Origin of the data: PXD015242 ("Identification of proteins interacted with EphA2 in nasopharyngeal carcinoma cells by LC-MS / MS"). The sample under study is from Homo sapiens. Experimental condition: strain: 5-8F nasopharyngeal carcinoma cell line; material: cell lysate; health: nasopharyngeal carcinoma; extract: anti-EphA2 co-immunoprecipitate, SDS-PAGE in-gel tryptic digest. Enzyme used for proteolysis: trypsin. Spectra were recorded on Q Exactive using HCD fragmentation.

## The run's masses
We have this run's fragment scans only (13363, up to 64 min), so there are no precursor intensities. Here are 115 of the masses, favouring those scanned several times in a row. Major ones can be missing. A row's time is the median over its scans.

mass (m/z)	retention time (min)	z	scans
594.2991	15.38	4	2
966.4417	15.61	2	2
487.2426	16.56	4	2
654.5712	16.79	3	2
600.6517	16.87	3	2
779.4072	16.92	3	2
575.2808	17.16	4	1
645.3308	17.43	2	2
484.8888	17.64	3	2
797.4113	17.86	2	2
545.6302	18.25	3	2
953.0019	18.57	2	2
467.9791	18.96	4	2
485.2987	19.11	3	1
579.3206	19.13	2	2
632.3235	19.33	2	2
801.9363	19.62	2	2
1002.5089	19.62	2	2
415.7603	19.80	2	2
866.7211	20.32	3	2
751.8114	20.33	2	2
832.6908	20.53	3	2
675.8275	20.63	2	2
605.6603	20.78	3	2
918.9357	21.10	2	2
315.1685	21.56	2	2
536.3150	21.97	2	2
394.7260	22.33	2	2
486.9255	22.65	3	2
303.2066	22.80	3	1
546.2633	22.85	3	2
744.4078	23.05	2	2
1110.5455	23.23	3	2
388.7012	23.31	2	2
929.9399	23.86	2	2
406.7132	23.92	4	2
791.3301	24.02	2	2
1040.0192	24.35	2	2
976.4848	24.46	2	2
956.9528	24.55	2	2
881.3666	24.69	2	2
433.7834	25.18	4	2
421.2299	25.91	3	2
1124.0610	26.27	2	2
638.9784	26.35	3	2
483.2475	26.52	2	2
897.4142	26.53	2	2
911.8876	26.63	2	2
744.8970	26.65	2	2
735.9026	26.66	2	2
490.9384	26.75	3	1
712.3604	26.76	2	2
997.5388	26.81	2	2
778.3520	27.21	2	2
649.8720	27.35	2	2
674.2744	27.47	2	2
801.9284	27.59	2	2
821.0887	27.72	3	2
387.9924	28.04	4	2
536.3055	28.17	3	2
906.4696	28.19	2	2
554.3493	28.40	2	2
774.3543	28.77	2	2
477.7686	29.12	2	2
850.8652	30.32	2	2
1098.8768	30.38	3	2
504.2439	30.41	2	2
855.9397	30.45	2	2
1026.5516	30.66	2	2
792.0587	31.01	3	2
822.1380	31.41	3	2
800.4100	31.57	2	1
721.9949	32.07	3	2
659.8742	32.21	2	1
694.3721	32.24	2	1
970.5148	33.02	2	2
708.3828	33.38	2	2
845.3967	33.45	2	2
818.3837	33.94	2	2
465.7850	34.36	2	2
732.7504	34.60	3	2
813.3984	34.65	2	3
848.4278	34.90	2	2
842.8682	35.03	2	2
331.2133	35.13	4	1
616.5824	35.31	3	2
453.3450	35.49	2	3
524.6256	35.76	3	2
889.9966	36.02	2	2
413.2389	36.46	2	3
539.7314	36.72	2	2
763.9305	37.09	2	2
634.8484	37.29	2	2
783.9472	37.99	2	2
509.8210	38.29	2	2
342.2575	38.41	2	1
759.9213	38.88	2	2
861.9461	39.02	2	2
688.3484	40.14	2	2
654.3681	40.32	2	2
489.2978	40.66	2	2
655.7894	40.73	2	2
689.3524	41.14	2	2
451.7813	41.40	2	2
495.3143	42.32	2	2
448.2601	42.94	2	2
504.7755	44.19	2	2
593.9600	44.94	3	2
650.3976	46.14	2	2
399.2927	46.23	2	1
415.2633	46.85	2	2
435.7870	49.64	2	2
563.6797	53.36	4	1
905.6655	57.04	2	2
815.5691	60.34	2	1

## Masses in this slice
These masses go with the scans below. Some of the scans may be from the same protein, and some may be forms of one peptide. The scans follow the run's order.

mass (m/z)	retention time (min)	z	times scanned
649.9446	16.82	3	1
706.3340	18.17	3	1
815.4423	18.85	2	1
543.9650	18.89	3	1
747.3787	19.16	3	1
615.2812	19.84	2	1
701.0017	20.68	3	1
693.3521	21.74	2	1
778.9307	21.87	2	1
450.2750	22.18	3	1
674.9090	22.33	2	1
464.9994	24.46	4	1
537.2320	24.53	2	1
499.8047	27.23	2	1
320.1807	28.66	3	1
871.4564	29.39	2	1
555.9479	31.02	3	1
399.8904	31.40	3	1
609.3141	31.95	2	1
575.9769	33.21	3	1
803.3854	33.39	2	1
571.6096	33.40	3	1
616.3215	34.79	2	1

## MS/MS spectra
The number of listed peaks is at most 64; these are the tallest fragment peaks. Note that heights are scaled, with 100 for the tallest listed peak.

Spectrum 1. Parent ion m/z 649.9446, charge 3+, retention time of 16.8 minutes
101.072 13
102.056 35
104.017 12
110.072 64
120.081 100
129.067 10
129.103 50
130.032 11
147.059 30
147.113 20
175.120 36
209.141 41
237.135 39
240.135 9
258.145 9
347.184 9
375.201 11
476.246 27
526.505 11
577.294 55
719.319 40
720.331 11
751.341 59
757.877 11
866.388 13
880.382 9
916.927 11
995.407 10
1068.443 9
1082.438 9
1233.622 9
Fragment annotation:
  120.081 imm. F
  751.341 y6
  577.294 y5
  719.319 b7
  175.120 y1
  102.056 imm. E
  476.246 y4
  866.388 b8
  375.201 y3
  995.407 y8
  1068.443 b10
  880.382 y7
  1082.438 y9
Possible peptides: {"KSSADTEFSDEC(+71.04)TTAER": "very likely"}

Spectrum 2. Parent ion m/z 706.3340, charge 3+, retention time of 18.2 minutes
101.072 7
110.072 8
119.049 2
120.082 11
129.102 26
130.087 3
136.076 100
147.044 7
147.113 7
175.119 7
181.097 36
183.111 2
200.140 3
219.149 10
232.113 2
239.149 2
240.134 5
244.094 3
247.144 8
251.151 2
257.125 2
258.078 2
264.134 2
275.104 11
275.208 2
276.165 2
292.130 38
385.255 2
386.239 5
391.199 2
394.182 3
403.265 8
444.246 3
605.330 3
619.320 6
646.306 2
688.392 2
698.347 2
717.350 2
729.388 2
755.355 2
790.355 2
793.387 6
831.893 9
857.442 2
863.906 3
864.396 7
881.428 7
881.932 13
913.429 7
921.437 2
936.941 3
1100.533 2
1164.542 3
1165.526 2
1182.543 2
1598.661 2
Fragment annotation:
  136.076 imm. Y
  292.130 b2
  129.102 y1-H2O
  881.932 y15-CH4SO^2+ isotope
  275.104 b2-NH3
  120.082 imm. F
  219.149 internal VF-CO
  247.144 internal VF
  110.072 imm. H
  403.265 y3
  881.428 y15-CH4SO^2+
  101.072 imm. Q
  147.113 y1
  913.429 y15^2+
  386.239 y3-NH3
  130.087 y1-NH3
  605.330 y5
  244.094 internal DQ
  863.906 y14^2+
  394.182 internal VFM(+15.99)
  1164.542 y10-H2O
  391.199 b3
  385.255 y3-H2O
  1182.543 y10
  1165.526 y10-NH3
  264.134 a2
  251.151 internal LH
  790.355 y13^2+
  275.208 y2
Possible peptides: {"YQVFM(+15.99)LHSNM(+15.99)QTSDQKK": "near certain"}

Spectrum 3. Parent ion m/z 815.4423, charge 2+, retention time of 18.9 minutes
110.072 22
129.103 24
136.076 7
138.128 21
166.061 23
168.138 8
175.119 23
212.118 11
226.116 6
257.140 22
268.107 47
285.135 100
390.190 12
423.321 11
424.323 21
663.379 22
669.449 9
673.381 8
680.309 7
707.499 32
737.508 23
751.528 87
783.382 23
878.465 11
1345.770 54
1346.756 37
Fragment annotation:
  285.135 b2
  1345.770 y12
  129.103 y1-H2O
  257.140 a2
  663.379 y5
  110.072 imm. H
  878.465 y7
  673.381 y12^2+
  136.076 imm. Y
Possible peptides: {"FHPASVLSQPQYKK": "toss-up"}

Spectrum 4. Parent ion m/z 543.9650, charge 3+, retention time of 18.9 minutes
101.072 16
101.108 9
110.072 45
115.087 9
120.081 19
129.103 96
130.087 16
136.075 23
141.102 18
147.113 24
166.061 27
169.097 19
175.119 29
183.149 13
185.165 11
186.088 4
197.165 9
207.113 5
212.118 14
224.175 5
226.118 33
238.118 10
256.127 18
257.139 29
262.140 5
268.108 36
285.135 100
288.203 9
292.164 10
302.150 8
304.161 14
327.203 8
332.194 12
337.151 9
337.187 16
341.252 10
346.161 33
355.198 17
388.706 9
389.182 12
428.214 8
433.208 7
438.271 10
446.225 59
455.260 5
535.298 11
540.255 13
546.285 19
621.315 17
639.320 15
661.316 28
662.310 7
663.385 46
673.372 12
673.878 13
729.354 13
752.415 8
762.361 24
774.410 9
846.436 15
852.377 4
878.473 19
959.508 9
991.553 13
Fragment annotation:
  285.135 b2
  129.103 y1-H2O
  663.385 y5
  110.072 imm. H
  257.139 a2
  147.113 y1
  136.075 imm. Y
  878.473 y7
  120.081 imm. F
  256.127 internal PAS
  355.198 internal PASV
  621.315 b6-H2O
  101.072 imm. Q
  130.087 y1-NH3
  639.320 b6
  673.878 y12^2+ isotope
  991.553 y8
  540.255 b5
  389.182 internal PQY
  673.372 y12^2+
  332.194 y5^2+
  438.271 y3
  238.118 internal PAS-H2O
  774.410 y6-NH3
  101.108 imm. K
  752.415 b7
Possible peptides: {"FHPASVLSQPQYKK": "near certain"}

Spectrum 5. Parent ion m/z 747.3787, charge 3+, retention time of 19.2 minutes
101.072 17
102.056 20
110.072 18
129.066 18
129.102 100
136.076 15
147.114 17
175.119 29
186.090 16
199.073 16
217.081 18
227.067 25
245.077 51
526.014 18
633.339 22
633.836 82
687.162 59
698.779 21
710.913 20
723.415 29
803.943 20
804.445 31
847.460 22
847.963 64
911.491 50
Fragment annotation:
  129.102 y1-H2O
  245.077 b2
  911.491 y17^2+
  804.445 y14^2+ isotope
  723.415 y6
  227.067 b2-H2O
  847.460 y15^2+
  102.056 a1
  710.913 y12^2+
  803.943 y14^2+
  110.072 imm. H
  217.081 a2
  101.072 imm. Q
  147.114 y1
Possible peptides: {"EDSSGASGEILQNTKPHQITK": "very likely"}

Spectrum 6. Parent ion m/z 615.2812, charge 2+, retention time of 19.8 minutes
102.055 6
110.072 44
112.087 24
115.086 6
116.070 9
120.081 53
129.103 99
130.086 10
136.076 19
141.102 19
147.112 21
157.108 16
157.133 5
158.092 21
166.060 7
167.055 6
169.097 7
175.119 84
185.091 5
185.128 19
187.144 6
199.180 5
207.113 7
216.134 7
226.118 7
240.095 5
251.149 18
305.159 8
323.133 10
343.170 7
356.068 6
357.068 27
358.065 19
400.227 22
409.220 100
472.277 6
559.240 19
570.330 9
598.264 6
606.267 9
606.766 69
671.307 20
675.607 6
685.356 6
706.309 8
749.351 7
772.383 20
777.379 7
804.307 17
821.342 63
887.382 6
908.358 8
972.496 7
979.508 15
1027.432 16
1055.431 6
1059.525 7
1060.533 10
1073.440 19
Fragment annotation:
  409.220 y3
  175.119 y1
  606.766 precursor-NH3^2+
  821.342 b7
  120.081 imm. F
  112.087 imm. R-NH3
  158.092 y1-NH3
  671.307 y5
  559.240 b5
  1073.440 y9
  804.307 b7-NH3
  157.108 y1-H2O
  1027.432 a9
  606.267 precursor-H2O^2+
  908.358 b8
  706.309 b6
  305.159 y2-NH3
  343.170 b3
  1055.431 b9
  887.382 y7
  102.055 imm. E
Possible peptides: {"RGESEFDSFR": "near certain"}

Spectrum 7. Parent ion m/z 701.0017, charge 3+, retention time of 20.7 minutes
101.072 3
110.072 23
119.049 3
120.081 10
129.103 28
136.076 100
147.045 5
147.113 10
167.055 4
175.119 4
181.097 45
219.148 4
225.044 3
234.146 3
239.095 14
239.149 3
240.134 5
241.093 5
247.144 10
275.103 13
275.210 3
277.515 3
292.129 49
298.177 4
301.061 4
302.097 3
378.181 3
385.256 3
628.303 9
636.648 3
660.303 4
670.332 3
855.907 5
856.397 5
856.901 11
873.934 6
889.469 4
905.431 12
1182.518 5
Against scan 2, this peptide measures about 16.00 Da lighter. Recurring here: scan 2's b2, y1 and y2. Moved by the same mass, divided by the ion's charge: that scan's y14^2+ to 855.907, y15^2+ to 905.431.
Fragment annotation:
  136.076 imm. Y
  292.129 b2
  129.103 y1-H2O
  110.072 imm. H
  275.103 b2-NH3
  905.431 y15^2+
  247.144 internal VF
  147.113 y1
  120.081 imm. F
  628.303 y11-CH4SO^2+
  855.907 y14^2+
  660.303 y11^2+
  219.148 internal VF-CO
  275.210 y2
  101.072 imm. Q
  385.256 y3-H2O
Possible peptides: {"YQVFMLHSNM(+15.99)QTSDQKK": "very likely", "YQVFM(+15.99)LHSNMQTSDQKK": "long shot"}
The fragments leave the site open.

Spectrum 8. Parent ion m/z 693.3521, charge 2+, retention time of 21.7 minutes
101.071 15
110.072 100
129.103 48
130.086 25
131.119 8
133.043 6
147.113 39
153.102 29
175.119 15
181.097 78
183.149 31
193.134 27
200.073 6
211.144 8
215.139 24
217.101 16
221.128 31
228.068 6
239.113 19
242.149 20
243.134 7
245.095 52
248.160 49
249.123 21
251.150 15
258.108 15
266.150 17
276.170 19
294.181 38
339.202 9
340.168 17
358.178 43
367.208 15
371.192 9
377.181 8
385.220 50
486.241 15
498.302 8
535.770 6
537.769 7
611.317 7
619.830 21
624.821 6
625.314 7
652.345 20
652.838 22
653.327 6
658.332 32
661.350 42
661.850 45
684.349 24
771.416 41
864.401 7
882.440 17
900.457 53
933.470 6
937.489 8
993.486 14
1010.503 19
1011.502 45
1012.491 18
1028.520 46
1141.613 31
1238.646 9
Fragment annotation:
  110.072 imm. H
  181.097 b2-CH4SO
  900.457 y7
  245.095 b2
  385.220 y3
  248.160 y2
  129.103 y1-H2O
  1028.520 y8
  661.850 precursor-CH4SO^2+ isotope
  1011.502 y8-NH3
  358.178 b3
  661.350 precursor-CH4SO^2+
  771.416 y6
  147.113 y1
  294.181 b3-CH4SO
  658.332 y5
  183.149 internal PL-CO
  1141.613 y9
  130.086 y1-NH3
  684.349 precursor-H2O^2+
  215.139 internal EL-CO
  619.830 y10^2+
  242.149 internal LQ
  1010.503 y8-H2O
  239.113 internal HT
  340.168 b3-H2O
  882.440 y7-H2O
  217.101 a2
  367.208 y3-H2O
  486.241 b4
  101.071 imm. Q
  251.150 internal LH
  258.108 internal QE
  339.202 internal PLQ
  371.192 internal LQE
  1238.646 y10
  211.144 internal PL
  498.302 y4
  611.317 y10-NH3^2+
  243.134 internal EL
  133.043 imm. C(cam)
Possible peptides: {"M(+15.99)PLQELC(+57.02)LHTK": "near certain"}

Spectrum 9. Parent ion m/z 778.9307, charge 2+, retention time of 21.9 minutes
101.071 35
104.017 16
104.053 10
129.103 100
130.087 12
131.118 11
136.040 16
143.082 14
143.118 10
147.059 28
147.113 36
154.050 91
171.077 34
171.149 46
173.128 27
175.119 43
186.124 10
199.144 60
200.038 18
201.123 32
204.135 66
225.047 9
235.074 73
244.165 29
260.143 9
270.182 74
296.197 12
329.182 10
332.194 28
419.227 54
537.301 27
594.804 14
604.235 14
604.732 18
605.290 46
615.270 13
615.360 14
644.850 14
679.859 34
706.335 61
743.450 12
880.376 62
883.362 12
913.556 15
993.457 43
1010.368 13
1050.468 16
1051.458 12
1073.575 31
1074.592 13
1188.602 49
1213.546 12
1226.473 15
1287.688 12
Fragment annotation:
  270.182 b3
  199.144 b2
  1188.602 y10
  171.149 a2
  175.119 y1
  679.859 y12^2+
  1073.575 y9
  537.301 y9^2+
  913.556 y8
  594.804 y10^2+
  615.360 y5
  743.450 y6
  1287.688 y11
Possible peptides: {"VVAVDC(+57.02)GIKNNVIR": "very likely"}

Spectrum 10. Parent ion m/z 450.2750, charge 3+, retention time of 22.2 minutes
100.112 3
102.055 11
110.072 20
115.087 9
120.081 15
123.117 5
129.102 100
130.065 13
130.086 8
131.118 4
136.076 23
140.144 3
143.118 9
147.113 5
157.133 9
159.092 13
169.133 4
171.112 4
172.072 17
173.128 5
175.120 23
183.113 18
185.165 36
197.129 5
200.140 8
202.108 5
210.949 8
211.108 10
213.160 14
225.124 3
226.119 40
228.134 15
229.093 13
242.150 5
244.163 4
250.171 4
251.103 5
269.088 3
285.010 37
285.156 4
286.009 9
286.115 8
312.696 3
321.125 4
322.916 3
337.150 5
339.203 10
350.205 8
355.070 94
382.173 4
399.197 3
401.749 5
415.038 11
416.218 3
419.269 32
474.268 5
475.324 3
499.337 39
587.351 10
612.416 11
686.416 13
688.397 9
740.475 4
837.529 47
Fragment annotation:
  837.529 y7
  499.337 y4
  419.269 y7^2+
  175.120 y1
  228.134 b2
  612.416 y5
  211.108 b2-NH3
  339.203 internal IPQ
  286.115 internal NNG
  200.140 a2
  740.475 y6
  250.171 y4^2+
  382.173 b4-NH3
  285.156 internal NGI
  399.197 b4
Possible peptides: {"LNNGIPQIPVKR": "near certain"}

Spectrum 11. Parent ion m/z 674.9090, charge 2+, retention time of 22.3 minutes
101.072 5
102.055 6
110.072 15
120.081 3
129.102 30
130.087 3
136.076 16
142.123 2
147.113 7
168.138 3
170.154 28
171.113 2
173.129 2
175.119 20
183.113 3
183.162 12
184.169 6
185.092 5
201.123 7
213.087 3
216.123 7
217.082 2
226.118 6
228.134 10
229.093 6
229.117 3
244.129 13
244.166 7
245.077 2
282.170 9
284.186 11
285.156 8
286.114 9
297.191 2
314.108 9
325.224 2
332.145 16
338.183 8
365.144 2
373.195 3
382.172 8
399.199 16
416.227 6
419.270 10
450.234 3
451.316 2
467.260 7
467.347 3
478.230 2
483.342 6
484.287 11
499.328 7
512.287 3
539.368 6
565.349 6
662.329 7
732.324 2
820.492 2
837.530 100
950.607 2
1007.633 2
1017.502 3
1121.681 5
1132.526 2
Same neutral mass as scan 10, in a different charge state and at about the same time. Shared peaks include scan 10's b2, b4, y1, y4, y7 and y7^2+.
Fragment annotation:
  837.530 y7
  175.119 y1
  399.199 b4
  484.287 a5
  228.134 b2
  419.270 y7^2+
  286.114 internal NNG
  285.156 internal NGI
  382.172 b4-NH3
  499.328 y4
  101.072 imm. Q
  1121.681 y10
  512.287 b5
  325.224 internal PVK
  1007.633 y9
  950.607 y8
  820.492 y7-NH3
Possible peptides: {"LNNGIPQIPVKR": "near certain"}

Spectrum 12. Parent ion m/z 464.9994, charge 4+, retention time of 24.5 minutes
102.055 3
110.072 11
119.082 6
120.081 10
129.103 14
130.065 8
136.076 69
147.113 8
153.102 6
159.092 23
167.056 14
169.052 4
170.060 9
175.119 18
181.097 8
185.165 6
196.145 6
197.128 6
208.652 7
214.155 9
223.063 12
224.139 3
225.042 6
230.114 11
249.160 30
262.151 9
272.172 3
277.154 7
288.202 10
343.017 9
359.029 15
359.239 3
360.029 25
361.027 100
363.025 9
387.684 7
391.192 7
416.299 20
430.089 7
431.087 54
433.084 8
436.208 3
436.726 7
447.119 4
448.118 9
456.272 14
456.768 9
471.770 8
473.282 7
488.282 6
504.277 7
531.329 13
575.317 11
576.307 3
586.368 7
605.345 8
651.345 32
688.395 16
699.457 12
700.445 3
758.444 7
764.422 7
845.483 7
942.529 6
Fragment annotation:
  159.092 imm. W
  416.299 y3
  129.103 y1-H2O
  531.329 y4
  471.770 y8^2+
  147.113 y1
  758.444 y6
  208.652 y3^2+
  436.726 y14^4+
  845.483 y7
  942.529 y8
  102.055 imm. E
Possible peptides: {"LPM(+15.99)NKEWPSNLDLRK": "very likely"}
Likely interfering peptide: QLLALESR, charge 2, m/z 465.28; its peaks: y1 175.119, y2 262.151, y3 391.192, y4 504.277, y5 575.317, y6 688.395

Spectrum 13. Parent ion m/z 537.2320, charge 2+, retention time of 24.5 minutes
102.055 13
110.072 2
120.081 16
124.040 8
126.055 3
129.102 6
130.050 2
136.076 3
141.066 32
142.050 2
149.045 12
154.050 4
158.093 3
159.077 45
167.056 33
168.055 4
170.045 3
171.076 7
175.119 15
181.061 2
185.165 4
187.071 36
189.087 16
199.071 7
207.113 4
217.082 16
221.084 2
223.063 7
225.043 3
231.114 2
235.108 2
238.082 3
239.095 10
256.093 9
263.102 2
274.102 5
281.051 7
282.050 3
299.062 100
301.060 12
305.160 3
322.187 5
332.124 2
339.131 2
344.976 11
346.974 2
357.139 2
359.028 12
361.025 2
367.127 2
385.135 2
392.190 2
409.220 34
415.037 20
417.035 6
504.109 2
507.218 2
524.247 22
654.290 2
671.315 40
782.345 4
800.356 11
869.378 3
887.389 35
Relative to scan 6, the neutral mass is about 156.10 Da lighter. Recurring here: scan 6's y1, y3, y5 and y7. Moved by the same mass: scan 6's b3 to 187.071 (b2 here).
Fragment annotation:
  159.077 a2
  671.315 y5
  187.071 b2
  887.389 y7
  409.220 y3
  524.247 y4
  217.082 internal ES
  120.081 imm. F
  189.087 internal ES-CO
  175.119 y1
  102.055 imm. E
  800.356 y6
  256.093 b3-H2O
  199.071 internal ES-H2O
  322.187 y2
  274.102 b3
  782.345 y6-H2O
  207.113 internal SF-CO
  305.160 y2-NH3
  158.093 y1-NH3
  869.378 y7-H2O
  235.108 internal SF
  385.135 b4-H2O
  392.190 y3-NH3
  654.290 y5-NH3
  507.218 y4-NH3
  263.102 internal FD
Possible peptides: {"GESEFDSFR": "near certain"}

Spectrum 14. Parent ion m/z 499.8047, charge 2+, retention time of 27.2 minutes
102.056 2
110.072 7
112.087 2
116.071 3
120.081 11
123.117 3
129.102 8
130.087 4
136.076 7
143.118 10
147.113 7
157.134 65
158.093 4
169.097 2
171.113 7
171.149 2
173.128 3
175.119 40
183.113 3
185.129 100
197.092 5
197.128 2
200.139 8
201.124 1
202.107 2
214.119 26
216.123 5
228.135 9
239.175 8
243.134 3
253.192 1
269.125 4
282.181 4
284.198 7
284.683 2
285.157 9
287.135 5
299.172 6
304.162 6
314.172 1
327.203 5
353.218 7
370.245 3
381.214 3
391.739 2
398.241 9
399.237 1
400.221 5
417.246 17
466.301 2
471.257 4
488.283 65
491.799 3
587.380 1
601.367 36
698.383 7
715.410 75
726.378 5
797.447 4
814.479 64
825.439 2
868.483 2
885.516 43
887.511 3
Fragment annotation:
  185.129 b2
  715.410 y6
  488.283 y4
  157.134 a2
  814.479 y7
  885.516 y8
  175.119 y1
  601.367 y5
  214.119 internal VN
  417.246 y3
  143.118 internal AV-CO
  285.157 internal AVN
  228.135 internal NI
  398.241 b4
  200.139 internal NI-CO
  698.383 y6-NH3
  171.113 internal AV
  284.198 b3
  299.172 internal NIA
  304.162 y2
  287.135 y2-NH3
  400.221 y3-NH3
  327.203 internal VNI
  797.447 y7-NH3
  158.093 y1-NH3
  471.257 y4-NH3
  243.134 internal LE
  370.245 a4
  381.214 b4-NH3
  102.056 imm. E
  112.087 imm. R-NH3
  868.483 y8-NH3
  399.237 y3-H2O
  314.172 internal ALE
Possible peptides: {"IAVNIALER": "near certain"}

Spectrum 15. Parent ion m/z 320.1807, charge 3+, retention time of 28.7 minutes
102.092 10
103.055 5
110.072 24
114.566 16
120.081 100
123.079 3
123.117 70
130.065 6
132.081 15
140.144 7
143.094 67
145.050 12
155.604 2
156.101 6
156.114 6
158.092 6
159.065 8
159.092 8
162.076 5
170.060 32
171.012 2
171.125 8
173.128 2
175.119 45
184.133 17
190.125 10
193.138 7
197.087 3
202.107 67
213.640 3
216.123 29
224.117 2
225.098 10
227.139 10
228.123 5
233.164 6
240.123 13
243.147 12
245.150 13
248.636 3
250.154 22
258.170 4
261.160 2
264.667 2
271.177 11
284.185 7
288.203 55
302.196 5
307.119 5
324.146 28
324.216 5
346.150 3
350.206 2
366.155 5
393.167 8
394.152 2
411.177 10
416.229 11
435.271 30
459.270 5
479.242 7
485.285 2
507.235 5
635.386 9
Fragment annotation:
  120.081 imm. F
  288.203 y2
  175.119 y1
  435.271 y3
  324.146 b2
  110.072 imm. H
  271.177 y2-NH3
  411.177 b3
  635.386 y5
  393.167 b3-H2O
  159.092 imm. W
  158.092 y1-NH3
  197.087 b3-H2O^2+
Possible peptides: {"WHSLFLR": "near certain"}

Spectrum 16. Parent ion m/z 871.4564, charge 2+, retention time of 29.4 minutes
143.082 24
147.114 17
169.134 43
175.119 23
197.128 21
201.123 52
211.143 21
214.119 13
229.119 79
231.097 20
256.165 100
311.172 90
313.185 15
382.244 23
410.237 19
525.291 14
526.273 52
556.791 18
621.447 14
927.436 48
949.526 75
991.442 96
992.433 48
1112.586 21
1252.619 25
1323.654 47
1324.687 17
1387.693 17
Fragment annotation:
  256.165 b3
  949.526 y8
  526.273 y4
  143.082 b2
  175.119 y1
  1112.586 y9
  556.791 y9^2+
  1387.693 y12
Possible peptides: {"AALVAGM(+15.99)YPNLVHVDR": "very likely"}

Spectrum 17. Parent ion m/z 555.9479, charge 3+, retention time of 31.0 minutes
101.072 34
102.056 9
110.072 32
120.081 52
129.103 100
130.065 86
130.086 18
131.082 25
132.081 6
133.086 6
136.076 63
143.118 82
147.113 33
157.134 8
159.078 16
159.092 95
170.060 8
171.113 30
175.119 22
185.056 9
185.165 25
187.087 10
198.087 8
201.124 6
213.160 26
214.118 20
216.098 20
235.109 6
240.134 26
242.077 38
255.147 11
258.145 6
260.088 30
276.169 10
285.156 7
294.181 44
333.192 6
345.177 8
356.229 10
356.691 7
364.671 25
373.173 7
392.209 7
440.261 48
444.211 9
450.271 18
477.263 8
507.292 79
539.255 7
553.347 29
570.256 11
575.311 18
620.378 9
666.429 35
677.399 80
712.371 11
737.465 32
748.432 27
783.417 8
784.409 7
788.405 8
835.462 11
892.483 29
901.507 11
Fragment annotation:
  129.103 y1-H2O
  159.092 imm. W
  677.399 y7
  507.292 y5
  120.081 imm. F
  294.181 y2
  101.072 imm. Q
  147.113 y1
  892.483 y10
  748.432 y8
  240.134 b2-H2O
  214.118 internal GGV
  216.098 internal GSA
  130.086 y1-NH3
  450.271 y4
  570.256 b5-H2O
  835.462 y9
  276.169 y2-H2O
  620.378 y6
  102.056 a1
  345.177 b3
  198.087 internal GSA-H2O
  285.156 internal GLGG
  258.145 b2
Possible peptides: {"EKSQDWGSAGLGGVFK": "near certain"}

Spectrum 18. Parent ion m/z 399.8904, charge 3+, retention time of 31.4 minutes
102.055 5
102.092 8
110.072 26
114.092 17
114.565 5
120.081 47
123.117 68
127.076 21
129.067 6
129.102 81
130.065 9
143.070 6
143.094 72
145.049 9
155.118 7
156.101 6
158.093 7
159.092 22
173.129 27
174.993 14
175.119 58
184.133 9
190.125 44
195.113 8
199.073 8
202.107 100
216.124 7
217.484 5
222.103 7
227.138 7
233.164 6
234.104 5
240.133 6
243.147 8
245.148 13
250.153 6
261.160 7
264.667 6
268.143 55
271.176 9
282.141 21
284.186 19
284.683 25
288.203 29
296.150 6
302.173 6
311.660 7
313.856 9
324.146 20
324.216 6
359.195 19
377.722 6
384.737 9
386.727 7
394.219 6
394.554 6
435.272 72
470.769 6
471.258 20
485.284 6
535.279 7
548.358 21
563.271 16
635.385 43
Compared with scan 15, this peptide measures about 239.13 Da heavier. The peaks in common include scan 15's y1, y2, y3 and y5. Shifted by that mass: that scan's b2 to 563.271 (b4 here).
Fragment annotation:
  435.272 y3
  175.119 y1
  120.081 imm. F
  635.385 y5
  288.203 y2
  110.072 imm. H
  159.092 imm. W
  548.358 y4
  282.141 b4^2+
  471.258 y7-NH3^2+
  563.271 b4
  271.176 y2-NH3
  386.727 y6^2+
  535.279 a4
  158.093 y1-NH3
  240.133 b2
  470.769 y7-H2O^2+
  394.554 precursor-NH3^3+ isotope
  377.722 y6-H2O^2+
  394.219 precursor-NH3^3+
Possible peptides: {"(-17.03)-QKWHSLFLR": "near certain"}

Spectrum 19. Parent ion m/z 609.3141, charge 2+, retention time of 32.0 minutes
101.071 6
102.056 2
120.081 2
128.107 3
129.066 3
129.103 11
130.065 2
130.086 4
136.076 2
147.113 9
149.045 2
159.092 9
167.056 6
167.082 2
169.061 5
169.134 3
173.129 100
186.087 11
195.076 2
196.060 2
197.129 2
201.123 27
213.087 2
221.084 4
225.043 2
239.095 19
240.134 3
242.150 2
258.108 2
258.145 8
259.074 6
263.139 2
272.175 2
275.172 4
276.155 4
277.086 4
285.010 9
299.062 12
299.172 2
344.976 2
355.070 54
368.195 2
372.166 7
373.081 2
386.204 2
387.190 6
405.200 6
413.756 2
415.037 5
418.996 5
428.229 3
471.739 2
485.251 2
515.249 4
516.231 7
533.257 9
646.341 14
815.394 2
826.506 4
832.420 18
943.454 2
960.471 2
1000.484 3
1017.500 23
Fragment annotation:
  173.129 a2
  201.123 b2
  1017.500 y8
  832.420 y6
  646.341 y5
  186.087 internal GQ
  129.103 y1-H2O
  533.257 y4
  147.113 y1
  159.092 imm. W
  258.145 b3
  372.166 internal GQW
  516.231 y4-NH3
  387.190 y3-H2O
  101.071 imm. Q
  405.200 y3
  276.155 y2
  130.086 y1-NH3
  515.249 y4-H2O
  428.229 internal QWL
  240.134 b3-H2O
  242.150 internal LQ
  943.454 y7-NH3
  485.251 internal LGQW
  960.471 y7
  258.108 internal QE
  386.204 b4
  471.739 y7-H2O^2+
  299.172 internal LGQ
  102.056 imm. E
  815.394 y6-NH3
  368.195 b4-H2O
Possible peptides: {"SLGQWLQEEK": "near certain"}

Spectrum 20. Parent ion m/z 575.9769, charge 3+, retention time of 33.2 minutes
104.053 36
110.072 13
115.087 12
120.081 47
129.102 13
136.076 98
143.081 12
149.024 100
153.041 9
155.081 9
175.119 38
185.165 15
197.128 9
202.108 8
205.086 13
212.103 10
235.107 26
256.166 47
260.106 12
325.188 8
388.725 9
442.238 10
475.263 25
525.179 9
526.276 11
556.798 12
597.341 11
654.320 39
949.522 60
Relative to scan 16, this peptide measures about 15.99 Da lighter. Recurring here: scan 16's b2, b3, y1, y4, y8 and y9^2+.
Fragment annotation:
  136.076 imm. Y
  949.522 y8
  256.166 b3
  175.119 y1
  104.053 imm. M
  475.263 y8^2+
  110.072 imm. H
  260.106 internal AGM
  556.798 y9^2+
  115.087 a2
  143.081 b2
  526.276 y4
  212.103 internal PN
  325.188 internal PNL
Possible peptides: {"AALVAGMYPNLVHVDR": "very likely"}

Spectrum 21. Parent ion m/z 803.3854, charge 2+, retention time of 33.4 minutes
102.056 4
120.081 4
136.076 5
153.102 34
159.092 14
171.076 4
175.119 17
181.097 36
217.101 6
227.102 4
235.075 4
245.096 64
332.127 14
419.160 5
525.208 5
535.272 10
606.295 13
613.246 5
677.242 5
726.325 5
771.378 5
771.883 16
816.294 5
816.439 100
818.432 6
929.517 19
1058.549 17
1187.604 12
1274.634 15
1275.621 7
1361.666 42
Fragment annotation:
  816.439 y7
  245.096 b2
  1361.666 y12
  181.097 b2-CH4SO
  929.517 y8
  1058.549 y9
  175.119 y1
  1274.634 y11
  159.092 imm. W
  332.127 b3
  606.295 y5
  1187.604 y10
  217.101 a2
  419.160 b4
  771.378 precursor-CH4SO^2+
  613.246 b6-CH4SO
  726.325 b7-CH4SO
  677.242 b6
  235.075 internal M(+15.99)S
  102.056 imm. E
Possible peptides: {"PM(+15.99)SSEELPLASSWR": "very likely"}

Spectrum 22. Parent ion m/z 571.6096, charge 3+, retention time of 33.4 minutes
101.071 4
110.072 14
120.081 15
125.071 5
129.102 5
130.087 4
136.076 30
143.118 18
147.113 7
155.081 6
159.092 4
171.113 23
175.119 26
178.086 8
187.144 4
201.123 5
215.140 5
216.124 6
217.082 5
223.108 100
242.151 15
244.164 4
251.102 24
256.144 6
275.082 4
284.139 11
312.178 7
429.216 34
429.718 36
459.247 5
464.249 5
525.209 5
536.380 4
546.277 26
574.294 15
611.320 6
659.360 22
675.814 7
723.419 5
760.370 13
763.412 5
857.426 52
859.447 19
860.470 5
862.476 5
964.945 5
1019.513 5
Fragment annotation:
  223.108 a2
  136.076 imm. Y
  546.277 y4
  175.119 y1
  251.102 b2
  659.360 y5
  120.081 imm. F
  110.072 imm. H
  312.178 y2
  1019.513 y8
  201.123 internal SL
  217.082 internal TD
  459.247 y3
  215.140 internal IT
  187.144 internal IT-CO
  275.082 internal NC(+57.02)
Possible peptides: {"SYITDNC(+57.02)SLLSFHR": "near certain"}
Likely interfering peptide: LLHDQVGVIQFGPYK, charge 3, m/z 571.98; its peaks: y1 147.113, y4 464.249, y5 611.320, b7 763.412, b8 862.476

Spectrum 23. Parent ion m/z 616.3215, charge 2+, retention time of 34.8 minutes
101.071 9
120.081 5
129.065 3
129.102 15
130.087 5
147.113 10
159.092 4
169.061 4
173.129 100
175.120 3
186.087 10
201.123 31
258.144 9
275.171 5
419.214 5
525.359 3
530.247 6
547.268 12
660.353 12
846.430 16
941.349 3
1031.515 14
Fragment annotation:
  173.129 a2
  201.123 b2
  846.430 y6
  129.102 y1-H2O
  1031.515 y8
  547.268 y4
  660.353 y5
  186.087 internal GQ
  147.113 y1
  258.144 b3
  101.071 imm. Q
  530.247 y4-NH3
  130.087 y1-NH3
  419.214 y3
  159.092 imm. W
Possible peptides: {"SLGQWLQE(+14.02)EK": "toss-up", "SLGQWLQEE(+14.02)K": "toss-up"}
The fragments leave the site open.

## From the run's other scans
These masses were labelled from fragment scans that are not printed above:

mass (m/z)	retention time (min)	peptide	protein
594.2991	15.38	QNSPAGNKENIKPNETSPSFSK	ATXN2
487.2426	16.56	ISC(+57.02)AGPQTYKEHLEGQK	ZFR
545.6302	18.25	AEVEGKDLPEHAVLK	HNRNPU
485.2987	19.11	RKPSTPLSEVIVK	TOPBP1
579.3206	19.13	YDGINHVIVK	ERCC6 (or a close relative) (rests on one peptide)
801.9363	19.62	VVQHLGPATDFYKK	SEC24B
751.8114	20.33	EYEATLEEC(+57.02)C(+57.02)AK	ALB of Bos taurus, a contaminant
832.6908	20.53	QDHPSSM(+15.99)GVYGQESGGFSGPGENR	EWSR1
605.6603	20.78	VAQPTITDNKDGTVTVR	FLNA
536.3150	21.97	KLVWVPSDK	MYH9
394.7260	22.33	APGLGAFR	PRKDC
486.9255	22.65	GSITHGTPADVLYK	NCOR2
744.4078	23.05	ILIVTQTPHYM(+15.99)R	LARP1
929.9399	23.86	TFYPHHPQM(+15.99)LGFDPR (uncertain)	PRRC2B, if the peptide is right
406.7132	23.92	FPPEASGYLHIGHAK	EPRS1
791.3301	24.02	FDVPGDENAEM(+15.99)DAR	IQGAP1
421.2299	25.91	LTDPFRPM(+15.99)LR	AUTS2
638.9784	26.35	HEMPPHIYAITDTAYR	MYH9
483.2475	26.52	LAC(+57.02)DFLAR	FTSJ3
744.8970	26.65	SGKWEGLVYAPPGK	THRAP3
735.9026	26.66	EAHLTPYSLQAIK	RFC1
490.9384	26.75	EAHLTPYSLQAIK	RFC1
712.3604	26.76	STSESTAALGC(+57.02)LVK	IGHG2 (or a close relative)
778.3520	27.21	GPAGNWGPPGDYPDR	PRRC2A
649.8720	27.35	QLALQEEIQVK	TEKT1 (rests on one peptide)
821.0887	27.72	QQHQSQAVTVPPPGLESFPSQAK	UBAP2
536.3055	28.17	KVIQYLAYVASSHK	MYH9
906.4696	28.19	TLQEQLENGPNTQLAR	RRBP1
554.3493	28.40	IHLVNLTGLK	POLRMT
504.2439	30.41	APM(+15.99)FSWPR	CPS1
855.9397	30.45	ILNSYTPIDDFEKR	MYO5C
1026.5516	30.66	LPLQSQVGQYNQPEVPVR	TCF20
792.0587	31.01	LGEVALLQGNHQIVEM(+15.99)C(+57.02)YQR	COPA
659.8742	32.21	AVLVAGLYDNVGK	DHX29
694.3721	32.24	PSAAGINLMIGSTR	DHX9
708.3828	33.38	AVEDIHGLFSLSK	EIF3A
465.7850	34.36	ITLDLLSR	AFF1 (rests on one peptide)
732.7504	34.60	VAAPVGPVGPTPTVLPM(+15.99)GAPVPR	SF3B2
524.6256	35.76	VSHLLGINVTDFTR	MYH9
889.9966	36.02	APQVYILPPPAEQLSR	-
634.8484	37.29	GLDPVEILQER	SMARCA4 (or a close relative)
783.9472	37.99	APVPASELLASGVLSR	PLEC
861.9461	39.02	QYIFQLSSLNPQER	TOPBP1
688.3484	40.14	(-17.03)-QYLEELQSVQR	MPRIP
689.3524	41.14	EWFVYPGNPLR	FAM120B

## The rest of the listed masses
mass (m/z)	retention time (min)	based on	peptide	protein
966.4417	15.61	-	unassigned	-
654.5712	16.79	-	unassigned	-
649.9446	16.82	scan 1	KSSADTEFSDEC(+71.04)TTAER	YTHDC2
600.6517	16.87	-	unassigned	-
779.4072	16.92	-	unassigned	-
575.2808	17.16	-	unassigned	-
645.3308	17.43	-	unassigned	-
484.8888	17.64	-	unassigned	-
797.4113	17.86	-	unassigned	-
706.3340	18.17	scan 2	YQVFM(+15.99)LHSNM(+15.99)QTSDQKK	YTHDC2
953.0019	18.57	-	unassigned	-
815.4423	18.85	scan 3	FHPASVLSQPQYKK (uncertain)	YTHDC2, if the peptide is right
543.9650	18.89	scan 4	FHPASVLSQPQYKK	YTHDC2
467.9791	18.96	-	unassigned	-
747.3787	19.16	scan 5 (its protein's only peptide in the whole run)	EDSSGASGEILQNTKPHQITK	DDX60L (rests on one peptide)
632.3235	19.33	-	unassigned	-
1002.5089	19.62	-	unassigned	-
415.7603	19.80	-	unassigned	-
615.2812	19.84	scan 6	RGESEFDSFR	YTHDC2
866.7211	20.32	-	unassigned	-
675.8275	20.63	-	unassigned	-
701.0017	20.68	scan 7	YQVFMLHSNM(+15.99)QTSDQKK (site uncertain)	YTHDC2
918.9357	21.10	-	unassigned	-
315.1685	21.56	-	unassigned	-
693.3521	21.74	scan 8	M(+15.99)PLQELC(+57.02)LHTK	YTHDC2
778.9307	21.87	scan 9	VVAVDC(+57.02)GIKNNVIR	CPS1
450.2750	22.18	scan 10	LNNGIPQIPVKR	YTHDC2
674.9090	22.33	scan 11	LNNGIPQIPVKR	YTHDC2
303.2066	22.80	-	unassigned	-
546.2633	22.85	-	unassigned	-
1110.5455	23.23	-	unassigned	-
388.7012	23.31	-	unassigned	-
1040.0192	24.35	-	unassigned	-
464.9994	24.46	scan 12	LPM(+15.99)NKEWPSNLDLRK	CPS1
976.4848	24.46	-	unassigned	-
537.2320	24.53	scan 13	GESEFDSFR	YTHDC2
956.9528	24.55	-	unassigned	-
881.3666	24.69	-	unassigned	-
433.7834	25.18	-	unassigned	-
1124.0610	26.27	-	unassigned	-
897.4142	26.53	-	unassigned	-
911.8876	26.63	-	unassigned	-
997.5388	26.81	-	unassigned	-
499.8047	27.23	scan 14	IAVNIALER	YTHDC2
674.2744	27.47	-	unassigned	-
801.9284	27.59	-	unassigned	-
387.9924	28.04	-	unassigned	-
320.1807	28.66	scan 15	WHSLFLR	YTHDC2
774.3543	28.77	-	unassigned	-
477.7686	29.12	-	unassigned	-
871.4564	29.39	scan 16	AALVAGM(+15.99)YPNLVHVDR	YTHDC2
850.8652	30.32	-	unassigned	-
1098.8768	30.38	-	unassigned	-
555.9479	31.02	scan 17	EKSQDWGSAGLGGVFK	YTHDC2
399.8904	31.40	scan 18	(-17.03)-QKWHSLFLR	YTHDC2
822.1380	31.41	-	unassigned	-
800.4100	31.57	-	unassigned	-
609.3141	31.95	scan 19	SLGQWLQEEK	CPS1
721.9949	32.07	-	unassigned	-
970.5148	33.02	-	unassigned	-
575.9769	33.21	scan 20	AALVAGMYPNLVHVDR	YTHDC2
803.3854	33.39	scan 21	PM(+15.99)SSEELPLASSWR	YTHDC2
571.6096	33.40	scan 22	SYITDNC(+57.02)SLLSFHR	MYO15B
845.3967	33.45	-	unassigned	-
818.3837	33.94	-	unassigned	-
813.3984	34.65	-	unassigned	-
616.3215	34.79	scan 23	SLGQWLQE(+14.02)EK (site uncertain)	CPS1
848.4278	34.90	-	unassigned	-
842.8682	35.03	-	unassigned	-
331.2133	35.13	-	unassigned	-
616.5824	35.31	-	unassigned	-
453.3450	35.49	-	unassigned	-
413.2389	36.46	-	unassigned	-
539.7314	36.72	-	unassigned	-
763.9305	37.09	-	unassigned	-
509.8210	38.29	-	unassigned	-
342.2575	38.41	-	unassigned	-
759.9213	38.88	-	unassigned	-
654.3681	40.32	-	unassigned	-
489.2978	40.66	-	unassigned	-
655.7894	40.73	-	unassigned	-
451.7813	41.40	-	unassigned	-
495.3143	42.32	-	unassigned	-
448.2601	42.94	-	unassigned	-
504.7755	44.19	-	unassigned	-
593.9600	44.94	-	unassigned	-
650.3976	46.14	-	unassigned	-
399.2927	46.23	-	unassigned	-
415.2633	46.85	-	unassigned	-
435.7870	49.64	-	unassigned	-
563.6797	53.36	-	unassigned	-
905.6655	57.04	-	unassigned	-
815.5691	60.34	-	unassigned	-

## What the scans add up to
- Scans 1, 2, 4, 6, 7, 8, 10, 11, 13, 14, 15, 16, 17, 18, 20 and 21: 13 peptides of 3'-5' RNA helicase YTHDC2 (YTHDC2, Q9H6S0). These scans cover residues 47-55, 170-190, 656-672, 771-781, 973-988, 1003-1016, 1128-1136, 1181-1194, 1200-1216 and 1355-1370 of its 1430 residues. Scan 3 may belong here too.
- Scans 9, 12, 19 and 23: 3 peptides of Carbamoyl-phosphate synthase [ammonia], mitochondrial (CPS1, P31327). These scans cover residues 148-157, 220-233 and 827-841 of its 1500 residues.